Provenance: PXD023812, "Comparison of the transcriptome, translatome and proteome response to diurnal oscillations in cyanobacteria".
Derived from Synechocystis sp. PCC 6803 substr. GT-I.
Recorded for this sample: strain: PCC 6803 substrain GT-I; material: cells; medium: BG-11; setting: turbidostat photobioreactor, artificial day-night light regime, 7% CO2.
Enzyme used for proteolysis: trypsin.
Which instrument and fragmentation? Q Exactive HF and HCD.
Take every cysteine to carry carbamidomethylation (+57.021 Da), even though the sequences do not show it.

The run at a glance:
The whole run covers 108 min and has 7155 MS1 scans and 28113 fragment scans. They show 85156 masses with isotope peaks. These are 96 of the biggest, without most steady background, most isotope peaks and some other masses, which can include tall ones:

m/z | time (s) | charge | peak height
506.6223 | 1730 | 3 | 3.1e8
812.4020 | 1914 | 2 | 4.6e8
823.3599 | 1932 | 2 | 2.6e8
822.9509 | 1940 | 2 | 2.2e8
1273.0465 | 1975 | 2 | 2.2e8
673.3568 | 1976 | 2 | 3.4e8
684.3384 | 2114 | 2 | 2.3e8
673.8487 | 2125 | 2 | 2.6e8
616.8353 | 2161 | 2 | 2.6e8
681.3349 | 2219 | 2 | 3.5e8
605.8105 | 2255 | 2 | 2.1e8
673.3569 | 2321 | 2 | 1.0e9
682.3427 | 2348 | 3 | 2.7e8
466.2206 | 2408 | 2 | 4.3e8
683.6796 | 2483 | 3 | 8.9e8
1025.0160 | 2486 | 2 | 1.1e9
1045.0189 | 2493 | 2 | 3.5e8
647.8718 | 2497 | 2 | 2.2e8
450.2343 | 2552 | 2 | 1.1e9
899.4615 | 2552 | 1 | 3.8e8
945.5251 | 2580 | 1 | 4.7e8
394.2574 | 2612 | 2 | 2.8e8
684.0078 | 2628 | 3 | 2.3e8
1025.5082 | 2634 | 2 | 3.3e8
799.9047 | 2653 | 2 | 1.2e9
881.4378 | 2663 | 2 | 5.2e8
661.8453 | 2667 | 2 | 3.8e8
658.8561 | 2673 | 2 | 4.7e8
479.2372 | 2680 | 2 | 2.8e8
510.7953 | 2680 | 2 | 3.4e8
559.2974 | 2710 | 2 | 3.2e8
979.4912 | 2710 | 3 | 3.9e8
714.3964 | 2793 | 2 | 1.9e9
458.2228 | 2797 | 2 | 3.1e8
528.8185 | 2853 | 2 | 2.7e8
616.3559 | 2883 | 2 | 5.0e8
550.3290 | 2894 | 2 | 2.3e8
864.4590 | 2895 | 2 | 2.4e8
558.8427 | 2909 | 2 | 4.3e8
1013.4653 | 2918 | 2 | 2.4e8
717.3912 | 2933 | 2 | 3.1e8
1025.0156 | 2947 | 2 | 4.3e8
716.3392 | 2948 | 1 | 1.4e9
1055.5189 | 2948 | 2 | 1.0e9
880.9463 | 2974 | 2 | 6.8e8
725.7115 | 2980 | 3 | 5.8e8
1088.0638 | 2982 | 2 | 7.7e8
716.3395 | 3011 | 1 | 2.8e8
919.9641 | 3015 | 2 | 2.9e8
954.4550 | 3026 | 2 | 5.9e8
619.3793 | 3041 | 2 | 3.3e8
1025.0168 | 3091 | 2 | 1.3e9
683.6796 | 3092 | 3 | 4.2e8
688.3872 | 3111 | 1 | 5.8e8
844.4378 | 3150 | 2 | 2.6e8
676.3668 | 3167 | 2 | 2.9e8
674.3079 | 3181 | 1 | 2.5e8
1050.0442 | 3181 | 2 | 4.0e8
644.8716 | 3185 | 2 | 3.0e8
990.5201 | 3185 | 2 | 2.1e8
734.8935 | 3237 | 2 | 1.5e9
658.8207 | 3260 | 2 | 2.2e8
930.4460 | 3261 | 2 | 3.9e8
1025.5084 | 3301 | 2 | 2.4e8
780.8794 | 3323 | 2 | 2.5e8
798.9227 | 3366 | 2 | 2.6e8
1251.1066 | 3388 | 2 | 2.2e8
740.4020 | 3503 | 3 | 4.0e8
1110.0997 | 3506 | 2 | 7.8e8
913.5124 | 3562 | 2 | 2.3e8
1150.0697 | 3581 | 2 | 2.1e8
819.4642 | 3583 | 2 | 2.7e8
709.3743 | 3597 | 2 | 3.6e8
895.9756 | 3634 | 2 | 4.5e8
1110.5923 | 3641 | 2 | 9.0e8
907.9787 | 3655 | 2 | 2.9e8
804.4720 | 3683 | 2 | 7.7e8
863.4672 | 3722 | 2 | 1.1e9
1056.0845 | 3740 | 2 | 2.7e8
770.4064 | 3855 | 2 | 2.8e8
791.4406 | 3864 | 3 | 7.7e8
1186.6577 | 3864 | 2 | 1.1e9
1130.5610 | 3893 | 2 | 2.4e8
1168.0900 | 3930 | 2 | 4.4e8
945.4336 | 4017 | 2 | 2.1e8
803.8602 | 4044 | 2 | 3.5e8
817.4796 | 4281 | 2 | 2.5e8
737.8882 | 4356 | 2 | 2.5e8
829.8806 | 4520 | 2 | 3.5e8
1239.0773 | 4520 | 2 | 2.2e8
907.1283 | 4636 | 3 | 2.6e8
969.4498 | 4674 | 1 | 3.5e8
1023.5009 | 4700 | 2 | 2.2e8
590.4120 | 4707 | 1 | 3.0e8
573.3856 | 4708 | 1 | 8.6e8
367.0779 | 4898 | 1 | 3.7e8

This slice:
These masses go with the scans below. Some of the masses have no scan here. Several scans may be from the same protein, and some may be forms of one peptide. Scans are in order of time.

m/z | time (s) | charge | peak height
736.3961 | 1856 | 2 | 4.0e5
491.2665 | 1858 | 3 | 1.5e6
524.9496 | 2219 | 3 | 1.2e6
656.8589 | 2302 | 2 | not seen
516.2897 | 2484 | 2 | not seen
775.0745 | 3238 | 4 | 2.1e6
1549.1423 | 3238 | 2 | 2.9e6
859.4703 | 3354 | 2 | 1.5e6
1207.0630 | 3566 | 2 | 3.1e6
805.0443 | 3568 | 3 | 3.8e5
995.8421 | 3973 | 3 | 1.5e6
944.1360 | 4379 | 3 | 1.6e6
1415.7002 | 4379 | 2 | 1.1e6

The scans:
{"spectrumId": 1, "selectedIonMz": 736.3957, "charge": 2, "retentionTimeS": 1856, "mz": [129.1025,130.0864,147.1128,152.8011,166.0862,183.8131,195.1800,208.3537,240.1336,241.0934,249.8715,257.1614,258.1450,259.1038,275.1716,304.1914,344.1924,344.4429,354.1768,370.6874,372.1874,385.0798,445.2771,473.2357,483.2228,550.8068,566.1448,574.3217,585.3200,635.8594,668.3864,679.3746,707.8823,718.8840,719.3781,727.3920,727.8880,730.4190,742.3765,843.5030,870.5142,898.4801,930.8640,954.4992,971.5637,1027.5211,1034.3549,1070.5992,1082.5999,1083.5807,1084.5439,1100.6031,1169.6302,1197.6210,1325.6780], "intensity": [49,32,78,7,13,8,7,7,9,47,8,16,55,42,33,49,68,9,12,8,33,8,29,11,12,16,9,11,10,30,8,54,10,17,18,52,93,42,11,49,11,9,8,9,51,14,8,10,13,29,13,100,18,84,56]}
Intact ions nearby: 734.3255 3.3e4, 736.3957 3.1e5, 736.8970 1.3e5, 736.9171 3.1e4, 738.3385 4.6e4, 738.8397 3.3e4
Peptide call: GGSGIEQLREGLQK
Confidence in the match: 99%
Runners-up: none close
Explained peaks: 129.1025 (y1-H2O), 130.0864 (y1-NH3), 147.1128 (y1), 241.0934 (b4-H2O), 257.1614 (y2-H2O), 258.1450 (y2-NH3), 259.1038 (b4), 275.1716 (y2), 344.1924 (a5), 354.1768 (b5-H2O), 372.1874 (b5), 445.2771 (y4), 483.2228 (b6-H2O), 550.8068 (y9^2), 574.3217 (y5), 635.8594 (y11^2), 679.3746 (y12^2), 707.8823 (y13^2), 727.3920 (parent-H2O^2), 727.8880 (parent-NH3^2), 730.4190 (y6), 742.3765 (b8), 843.5030 (y7), 898.4801 (b9), 971.5637 (y8), 1027.5211 (b10), 1082.5999 (y9-H2O), 1083.5807 (y9-NH3), 1084.5439 (b11), 1100.6031 (y9), 1169.6302 (a12), 1197.6210 (b12), 1325.6780 (b13)

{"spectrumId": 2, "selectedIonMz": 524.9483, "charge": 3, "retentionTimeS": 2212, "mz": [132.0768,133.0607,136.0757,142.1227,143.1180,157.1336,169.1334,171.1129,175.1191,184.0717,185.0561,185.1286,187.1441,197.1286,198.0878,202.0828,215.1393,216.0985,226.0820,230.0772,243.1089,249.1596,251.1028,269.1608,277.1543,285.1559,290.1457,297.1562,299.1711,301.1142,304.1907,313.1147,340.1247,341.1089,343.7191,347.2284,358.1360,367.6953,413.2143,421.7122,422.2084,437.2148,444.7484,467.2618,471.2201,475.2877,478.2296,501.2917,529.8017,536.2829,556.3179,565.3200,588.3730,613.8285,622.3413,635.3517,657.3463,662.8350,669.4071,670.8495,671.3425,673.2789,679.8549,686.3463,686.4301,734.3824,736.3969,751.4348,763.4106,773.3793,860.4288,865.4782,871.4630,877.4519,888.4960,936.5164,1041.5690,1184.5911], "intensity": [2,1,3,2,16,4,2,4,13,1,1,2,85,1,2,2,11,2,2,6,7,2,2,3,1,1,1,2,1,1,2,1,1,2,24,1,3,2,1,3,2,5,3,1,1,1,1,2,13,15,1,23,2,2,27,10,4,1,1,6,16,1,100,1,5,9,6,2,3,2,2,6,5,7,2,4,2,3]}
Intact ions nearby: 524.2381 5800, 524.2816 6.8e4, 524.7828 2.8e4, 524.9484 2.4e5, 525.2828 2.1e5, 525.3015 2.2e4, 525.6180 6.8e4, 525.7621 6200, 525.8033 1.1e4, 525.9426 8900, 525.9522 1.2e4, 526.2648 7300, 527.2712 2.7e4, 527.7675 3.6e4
Peptide call: TLN(+0.98)NAGISDIRIER
Confidence in the match: 98%
Runners-up: none close
Explained peaks: 143.1180 (internal-GI-CO), 171.1129 (internal-GI), 175.1191 (y1), 187.1441 (a2), 197.1286 (b2-H2O), 202.0828 (internal-N(+0.98)N-CO), 215.1393 (b2), 230.0772 (internal-N(+0.98)N), 243.1089 (internal-NAG), 301.1142 (internal-N(+0.98)NA), 343.7191 (y5^2), 358.1360 (internal-N(+0.98)NAG), 444.7484 (y7^2), 501.2917 (y8^2), 529.8017 (y9^2), 556.3179 (y4-NH3), 565.3200 (y10^2), 613.8285 (y11-NH3^2), 622.3413 (y11^2), 669.4071 (y5-NH3), 670.8495 (y12-H2O^2), 671.3425 (y12-NH3^2), 679.8549 (y12^2), 686.4301 (y5), 736.3969 (y13^2), 871.4630 (y7-NH3), 888.4960 (y7), 1041.5690 (y9-NH3)

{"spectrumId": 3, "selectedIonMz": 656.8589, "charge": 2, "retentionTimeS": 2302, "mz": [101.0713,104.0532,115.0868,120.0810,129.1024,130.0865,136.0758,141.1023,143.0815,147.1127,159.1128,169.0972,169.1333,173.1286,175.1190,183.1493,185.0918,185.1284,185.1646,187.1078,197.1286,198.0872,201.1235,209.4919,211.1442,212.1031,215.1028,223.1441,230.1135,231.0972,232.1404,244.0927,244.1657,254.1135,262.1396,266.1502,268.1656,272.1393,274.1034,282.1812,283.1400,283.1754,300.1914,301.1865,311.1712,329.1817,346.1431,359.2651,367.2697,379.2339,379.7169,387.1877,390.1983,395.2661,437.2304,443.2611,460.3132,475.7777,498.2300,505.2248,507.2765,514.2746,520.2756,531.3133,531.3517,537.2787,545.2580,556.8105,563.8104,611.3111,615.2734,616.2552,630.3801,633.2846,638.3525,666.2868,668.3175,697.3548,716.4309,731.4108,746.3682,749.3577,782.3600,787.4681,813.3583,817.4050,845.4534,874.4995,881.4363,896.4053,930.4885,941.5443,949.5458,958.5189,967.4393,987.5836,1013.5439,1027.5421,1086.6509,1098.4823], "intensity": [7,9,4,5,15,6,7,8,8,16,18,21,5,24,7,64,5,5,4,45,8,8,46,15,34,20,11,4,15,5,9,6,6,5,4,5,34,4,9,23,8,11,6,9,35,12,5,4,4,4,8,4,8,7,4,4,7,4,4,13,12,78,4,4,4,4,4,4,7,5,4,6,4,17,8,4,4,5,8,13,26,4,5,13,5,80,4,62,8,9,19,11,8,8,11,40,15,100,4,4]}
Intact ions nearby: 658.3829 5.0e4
Peptide call: VSVPIAIQDQDK
Confidence in the match: 99%
Runners-up: none close
Explained peaks: 101.0713 (immonium Q), 129.1024 (y1-H2O), 130.0865 (y1-NH3), 147.1127 (y1), 159.1128 (a2), 169.0972 (b2-H2O), 187.1078 (b2), 262.1396 (y2), 268.1656 (b3-H2O), 282.1812 (internal-PIA), 390.1983 (y3), 395.2661 (internal-PIAI), 505.2248 (y4), 514.2746 (y9^2), 563.8104 (y10^2), 615.2734 (y5-H2O), 616.2552 (y5-NH3), 633.2846 (y5), 638.3525 (internal-PIAIQD), 746.3682 (y6), 817.4050 (y7), 930.4885 (y8), 1027.5421 (y9)
Probably co-isolated: DVMANNMTNFR [z=2] - 175.1190 (y1), 215.1028 (b2), 346.1431 (b3), 537.2787 (y4), 668.3175 (y5), 782.3600 (y6), 896.4053 (y7), 967.4393 (y8), 1098.4823 (y9)

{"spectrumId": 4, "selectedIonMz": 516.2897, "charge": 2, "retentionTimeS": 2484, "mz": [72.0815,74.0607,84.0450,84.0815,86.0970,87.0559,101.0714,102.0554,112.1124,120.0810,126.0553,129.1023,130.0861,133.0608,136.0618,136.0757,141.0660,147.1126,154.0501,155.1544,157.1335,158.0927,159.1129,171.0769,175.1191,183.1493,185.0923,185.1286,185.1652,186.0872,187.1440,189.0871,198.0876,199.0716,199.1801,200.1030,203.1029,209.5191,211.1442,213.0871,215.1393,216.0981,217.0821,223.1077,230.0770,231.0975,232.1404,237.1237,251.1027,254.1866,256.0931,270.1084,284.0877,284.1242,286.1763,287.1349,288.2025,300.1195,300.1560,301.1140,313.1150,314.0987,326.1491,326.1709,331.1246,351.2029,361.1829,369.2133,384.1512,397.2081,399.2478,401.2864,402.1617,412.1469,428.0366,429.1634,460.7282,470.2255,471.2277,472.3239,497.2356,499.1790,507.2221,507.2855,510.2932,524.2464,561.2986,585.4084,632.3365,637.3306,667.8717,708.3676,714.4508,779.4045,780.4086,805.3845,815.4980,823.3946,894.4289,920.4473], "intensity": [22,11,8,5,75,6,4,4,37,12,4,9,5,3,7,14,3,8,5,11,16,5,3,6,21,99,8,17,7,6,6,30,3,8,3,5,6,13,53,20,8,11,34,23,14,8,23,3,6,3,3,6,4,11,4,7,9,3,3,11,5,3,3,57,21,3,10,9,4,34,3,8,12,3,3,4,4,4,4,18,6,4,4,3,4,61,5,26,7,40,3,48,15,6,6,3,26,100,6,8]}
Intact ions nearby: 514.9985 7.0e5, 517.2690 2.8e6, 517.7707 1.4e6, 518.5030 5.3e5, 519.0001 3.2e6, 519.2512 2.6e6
Peptide call: SETELALLR
Confidence in the match: 99%
Runners-up: none close
Explained peaks: 74.0607 (immonium T), 84.0450 (immonium E-H2O), 86.0970 (immonium L/I), 102.0554 (immonium E), 158.0927 (y1-NH3), 175.1191 (y1), 189.0871 (a2), 199.0716 (b2-H2O), 217.0821 (b2), 288.2025 (y2), 300.1195 (b3-H2O), 399.2478 (y7-H2O^2), 401.2864 (y3), 429.1634 (b4-H2O), 472.3239 (y4), 507.2855 (parent-H2O^2), 585.4084 (y5), 714.4508 (y6), 815.4980 (y7)

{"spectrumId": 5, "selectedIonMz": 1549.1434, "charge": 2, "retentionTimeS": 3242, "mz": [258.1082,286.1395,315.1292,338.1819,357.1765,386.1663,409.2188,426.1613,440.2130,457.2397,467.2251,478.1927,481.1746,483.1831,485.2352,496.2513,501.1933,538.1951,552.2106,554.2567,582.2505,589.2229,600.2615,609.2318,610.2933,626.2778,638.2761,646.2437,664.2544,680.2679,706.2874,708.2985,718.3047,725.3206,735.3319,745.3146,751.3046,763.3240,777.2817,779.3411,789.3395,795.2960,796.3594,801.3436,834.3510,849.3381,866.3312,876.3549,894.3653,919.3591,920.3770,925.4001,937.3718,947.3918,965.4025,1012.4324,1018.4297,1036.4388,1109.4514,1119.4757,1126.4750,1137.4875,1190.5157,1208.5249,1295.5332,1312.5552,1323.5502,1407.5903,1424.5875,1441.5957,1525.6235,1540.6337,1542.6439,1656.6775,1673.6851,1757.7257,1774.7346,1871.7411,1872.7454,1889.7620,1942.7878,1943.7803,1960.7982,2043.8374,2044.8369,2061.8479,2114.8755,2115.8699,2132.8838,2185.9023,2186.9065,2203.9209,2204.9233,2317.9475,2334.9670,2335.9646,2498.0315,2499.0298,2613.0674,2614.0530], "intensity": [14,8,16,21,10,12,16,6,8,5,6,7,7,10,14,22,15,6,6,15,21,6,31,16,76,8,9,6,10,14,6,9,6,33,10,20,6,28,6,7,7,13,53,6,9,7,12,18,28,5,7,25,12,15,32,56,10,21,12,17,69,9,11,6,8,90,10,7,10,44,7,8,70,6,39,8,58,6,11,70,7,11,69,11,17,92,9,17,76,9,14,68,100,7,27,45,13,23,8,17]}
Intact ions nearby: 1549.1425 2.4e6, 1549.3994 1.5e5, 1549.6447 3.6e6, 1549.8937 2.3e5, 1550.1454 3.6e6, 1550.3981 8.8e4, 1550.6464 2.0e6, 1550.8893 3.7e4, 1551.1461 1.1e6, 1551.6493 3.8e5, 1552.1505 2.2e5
Peptide call: VGEAGADYMAATADTMTEWNSEADNSAYR
Confidence in the match: 95%
Runners-up: none close
Explained peaks: 258.1082 (internal-GEA), 286.1395 (b3), 315.1292 (internal-GEAG), 338.1819 (y2), 357.1765 (b4), 409.2188 (y3), 457.2397 (a6), 467.2251 (b6-H2O), 481.1746 (internal-ADYM), 485.2352 (b6), 496.2513 (y4), 582.2505 (b7-H2O), 600.2615 (b7), 610.2933 (y5), 708.2985 (y6-NH3), 725.3206 (y6), 735.3319 (a8), 745.3146 (b8-H2O), 763.3240 (b8), 796.3594 (y7), 876.3549 (b9-H2O), 894.3653 (b9), 925.4001 (y8), 947.3918 (b10-H2O), 965.4025 (b10), 1012.4324 (y9), 1018.4297 (b11-H2O), 1036.4388 (b11), 1109.4514 (y10-NH3), 1119.4757 (b12-H2O), 1126.4750 (y10), 1137.4875 (b12), 1190.5157 (b13-H2O), 1208.5249 (b13), 1295.5332 (y11-NH3), 1312.5552 (y11), 1323.5502 (b14), 1424.5875 (b15), 1441.5957 (y12), 1525.6235 (y13-NH3), 1540.6337 (parent-NH3^2), 1542.6439 (y13), 1656.6775 (b17), 1673.6851 (y14), 1774.7346 (y15), 1871.7411 (y16-H2O), 1872.7454 (y16-NH3), 1889.7620 (y16), 1942.7878 (y17-H2O), 1943.7803 (y17-NH3), 1960.7982 (y17), 2043.8374 (y18-H2O), 2044.8369 (y18-H2O+i), 2061.8479 (y18), 2114.8755 (y19-H2O), 2115.8699 (y19-NH3), 2132.8838 (y19), 2185.9023 (y20-H2O), 2186.9065 (y20-NH3), 2203.9209 (y20), 2204.9233 (y20+i), 2317.9475 (y21-NH3), 2334.9670 (y21), 2335.9646 (y21+i), 2498.0315 (y22), 2499.0298 (y22+i), 2613.0674 (y23), 2614.0530 (y23+i)

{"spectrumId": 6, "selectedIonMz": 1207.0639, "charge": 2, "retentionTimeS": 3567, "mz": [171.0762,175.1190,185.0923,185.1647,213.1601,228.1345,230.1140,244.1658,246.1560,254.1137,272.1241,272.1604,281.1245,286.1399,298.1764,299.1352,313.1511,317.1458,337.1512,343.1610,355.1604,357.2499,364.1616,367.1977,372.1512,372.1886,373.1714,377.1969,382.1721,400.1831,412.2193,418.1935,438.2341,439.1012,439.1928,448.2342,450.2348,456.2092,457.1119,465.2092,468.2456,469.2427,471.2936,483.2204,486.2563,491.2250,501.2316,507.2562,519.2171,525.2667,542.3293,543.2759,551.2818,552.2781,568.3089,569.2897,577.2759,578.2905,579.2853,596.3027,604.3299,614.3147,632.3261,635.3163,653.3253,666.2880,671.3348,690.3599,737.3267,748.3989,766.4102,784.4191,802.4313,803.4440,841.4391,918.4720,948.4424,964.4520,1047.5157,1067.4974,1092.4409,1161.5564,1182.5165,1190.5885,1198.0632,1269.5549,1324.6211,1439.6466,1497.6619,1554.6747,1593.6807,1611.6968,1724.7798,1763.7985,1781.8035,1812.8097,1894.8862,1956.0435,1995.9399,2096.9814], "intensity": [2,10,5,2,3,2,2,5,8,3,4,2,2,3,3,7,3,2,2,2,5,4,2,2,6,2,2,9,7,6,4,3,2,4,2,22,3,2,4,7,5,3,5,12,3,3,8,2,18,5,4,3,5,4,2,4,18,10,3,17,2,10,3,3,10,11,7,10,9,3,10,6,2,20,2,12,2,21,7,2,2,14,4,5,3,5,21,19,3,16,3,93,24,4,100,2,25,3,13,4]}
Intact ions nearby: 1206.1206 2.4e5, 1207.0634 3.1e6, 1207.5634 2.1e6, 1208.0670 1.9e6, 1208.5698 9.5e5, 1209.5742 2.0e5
Peptide call: GASTTTLGLGDDYNEDLLEAMAR
Confidence in the match: 99%
Runners-up: none close
Explained peaks: 175.1190 (y1), 228.1345 (internal-GLG), 246.1560 (y2), 272.1604 (internal-TLG), 286.1399 (internal-LGD), 299.1352 (b4-H2O), 317.1458 (b4), 343.1610 (internal-GLGD), 377.1969 (y3), 400.1831 (b5-H2O), 418.1935 (b5), 448.2342 (y4), 501.2316 (b6-H2O), 577.2759 (y5), 604.3299 (a7), 614.3147 (b7-H2O), 632.3261 (b7), 671.3348 (b8-H2O), 690.3599 (y6), 784.4191 (b9-H2O), 802.4313 (b9), 803.4440 (y7), 841.4391 (b10-H2O), 918.4720 (y8), 1047.5157 (y9), 1161.5564 (y10), 1198.0632 (parent-H2O^2), 1324.6211 (y11), 1439.6466 (y12), 1554.6747 (y13), 1611.6968 (y14), 1724.7798 (y15), 1763.7985 (y16-H2O), 1781.8035 (y16), 1894.8862 (y17), 1995.9399 (y18), 2096.9814 (y19)

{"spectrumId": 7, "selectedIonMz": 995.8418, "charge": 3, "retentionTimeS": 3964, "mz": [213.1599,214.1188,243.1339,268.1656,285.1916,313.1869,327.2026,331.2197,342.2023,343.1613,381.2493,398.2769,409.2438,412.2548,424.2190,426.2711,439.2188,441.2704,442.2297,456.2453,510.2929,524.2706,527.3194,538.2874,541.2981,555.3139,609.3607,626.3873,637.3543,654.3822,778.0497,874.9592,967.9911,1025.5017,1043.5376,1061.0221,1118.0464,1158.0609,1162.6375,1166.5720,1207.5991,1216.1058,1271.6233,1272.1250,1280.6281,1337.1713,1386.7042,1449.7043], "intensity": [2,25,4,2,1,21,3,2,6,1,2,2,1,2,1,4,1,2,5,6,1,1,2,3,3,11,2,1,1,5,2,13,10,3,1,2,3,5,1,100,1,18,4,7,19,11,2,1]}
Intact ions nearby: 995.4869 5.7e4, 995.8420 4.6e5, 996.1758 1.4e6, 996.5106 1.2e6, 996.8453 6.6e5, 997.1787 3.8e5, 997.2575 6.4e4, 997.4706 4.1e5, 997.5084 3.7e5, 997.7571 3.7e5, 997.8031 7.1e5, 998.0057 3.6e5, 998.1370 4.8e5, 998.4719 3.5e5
Peptide call: VNVIEVPNADADAALMAEYIGQQLERR
Confidence in the match: 90%
Runners-up: none close
Explained peaks: 213.1599 (internal-VI), 214.1188 (b2), 243.1339 (internal-IE), 285.1916 (a3), 313.1869 (b3), 327.2026 (internal-NVI), 331.2197 (y2), 342.2023 (y5-H2O^2), 398.2769 (a4), 409.2438 (b4-NH3), 426.2711 (b4), 441.2704 (internal-VIEV), 456.2453 (internal-NVIE), 527.3194 (a5), 538.2874 (b5-NH3), 555.3139 (b5), 626.3873 (a6), 637.3543 (b6-NH3), 654.3822 (b6), 874.9592 (y15^2), 967.9911 (y17^2), 1025.5017 (y18^2), 1061.0221 (y19^2), 1118.0464 (y20^2), 1158.0609 (y21-NH3^2), 1162.6375 (y9), 1166.5720 (y21^2), 1207.5991 (y22-NH3^2), 1216.1058 (y22^2), 1271.6233 (y23-H2O^2), 1272.1250 (y23-NH3^2), 1280.6281 (y23^2), 1337.1713 (y24^2), 1386.7042 (y25^2)

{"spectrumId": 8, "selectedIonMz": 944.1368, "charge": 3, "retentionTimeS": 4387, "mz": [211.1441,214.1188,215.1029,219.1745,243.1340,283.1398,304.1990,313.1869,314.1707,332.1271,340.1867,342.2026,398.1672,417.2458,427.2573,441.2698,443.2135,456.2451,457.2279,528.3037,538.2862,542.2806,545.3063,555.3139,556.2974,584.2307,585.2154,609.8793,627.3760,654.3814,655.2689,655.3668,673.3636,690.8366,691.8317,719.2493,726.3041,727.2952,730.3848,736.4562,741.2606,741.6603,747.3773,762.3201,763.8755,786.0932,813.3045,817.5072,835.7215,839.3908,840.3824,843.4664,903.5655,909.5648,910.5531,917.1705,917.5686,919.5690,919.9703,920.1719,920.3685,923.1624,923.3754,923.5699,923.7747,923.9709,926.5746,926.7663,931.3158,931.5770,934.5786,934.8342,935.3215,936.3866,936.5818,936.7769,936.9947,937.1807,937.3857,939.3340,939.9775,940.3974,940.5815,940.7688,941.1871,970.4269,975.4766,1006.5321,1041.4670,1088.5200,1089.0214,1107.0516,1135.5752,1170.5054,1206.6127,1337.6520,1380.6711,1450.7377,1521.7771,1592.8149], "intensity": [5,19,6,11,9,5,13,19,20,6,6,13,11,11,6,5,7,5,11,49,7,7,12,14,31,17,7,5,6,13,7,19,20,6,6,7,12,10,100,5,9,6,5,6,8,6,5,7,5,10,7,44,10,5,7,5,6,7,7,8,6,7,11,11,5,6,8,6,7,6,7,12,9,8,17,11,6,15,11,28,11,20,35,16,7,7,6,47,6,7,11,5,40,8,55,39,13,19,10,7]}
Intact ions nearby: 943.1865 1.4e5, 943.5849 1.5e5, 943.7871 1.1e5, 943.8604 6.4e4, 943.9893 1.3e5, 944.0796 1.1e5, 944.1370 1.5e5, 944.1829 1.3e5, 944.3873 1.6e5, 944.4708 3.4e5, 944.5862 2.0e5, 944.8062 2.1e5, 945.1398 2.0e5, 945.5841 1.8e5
Peptide call: VN(+0.98)VIEVPNADADAALMAEYIGQQLER
Confidence in the match: 85%
Runners-up: VNVIEVPN(+0.98)ADADAALMAEYIGQQLER, probability 5%
The peaks do not settle the modification site.
Explained peaks, taking the likeliest candidate: 215.1029 (b2), 283.1398 (internal-PNA), 314.1707 (b3), 332.1271 (internal-MAE), 342.2026 (internal-VIE), 398.1672 (internal-PNAD), 417.2458 (y3), 427.2573 (b4), 441.2698 (internal-VIEV), 457.2279 (internal-N(+0.98)VIE), 528.3037 (a5), 538.2862 (b5-H2O), 545.3063 (y4), 556.2974 (b5), 584.2307 (internal-PNADAD), 627.3760 (a6), 655.3668 (b6), 673.3636 (y5), 730.3848 (y6), 843.4664 (y7), 1006.5321 (y8), 1088.5200 (y20^2), 1089.0214 (y20^2+i), 1135.5752 (y9), 1206.6127 (y10), 1337.6520 (y11), 1380.6711 (b14), 1450.7377 (y12), 1521.7771 (y13), 1592.8149 (y14)

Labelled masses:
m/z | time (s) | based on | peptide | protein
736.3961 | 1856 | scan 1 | GGSGIEQLREGLQK | rpsC
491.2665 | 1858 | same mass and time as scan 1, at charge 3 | GGSGIEQLREGLQK | rpsC
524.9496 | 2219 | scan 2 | TLN(+0.98)NAGISDIRIER | rpsC
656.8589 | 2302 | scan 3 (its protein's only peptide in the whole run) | VSVPIAIQDQDK | cyaA (rests on one peptide)
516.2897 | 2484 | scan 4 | SETELALLR | pepP
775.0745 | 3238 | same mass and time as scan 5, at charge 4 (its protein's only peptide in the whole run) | VGEAGADYMAATADTMTEWNSEADNSAYR | Ssl2245 protein (P73489) (rests on one peptide)
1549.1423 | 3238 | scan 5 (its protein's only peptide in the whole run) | VGEAGADYMAATADTMTEWNSEADNSAYR | Ssl2245 protein (P73489) (rests on one peptide)
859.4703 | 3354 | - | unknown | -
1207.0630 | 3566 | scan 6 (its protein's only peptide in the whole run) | GASTTTLGLGDDYNEDLLEAMAR | Slr7060 protein (Q6ZED8) (rests on one peptide)
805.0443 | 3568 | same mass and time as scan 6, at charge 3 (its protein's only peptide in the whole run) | GASTTTLGLGDDYNEDLLEAMAR | Slr7060 protein (Q6ZED8) (rests on one peptide)
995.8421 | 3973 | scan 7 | VNVIEVPNADADAALMAEYIGQQLERR | rpsC
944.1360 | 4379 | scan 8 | VN(+0.98)VIEVPNADADAALMAEYIGQQLER (site uncertain) | rpsC
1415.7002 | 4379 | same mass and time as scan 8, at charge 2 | VN(+0.98)VIEVPNADADAALMAEYIGQQLER (site uncertain) | rpsC

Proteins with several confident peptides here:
- Scans 1, 2, 7 and 8: 4 peptides of Small ribosomal subunit protein uS3 (rpsC, P73314). These scans cover residues 46-59, 80-93 and 103-129 of its 240 residues.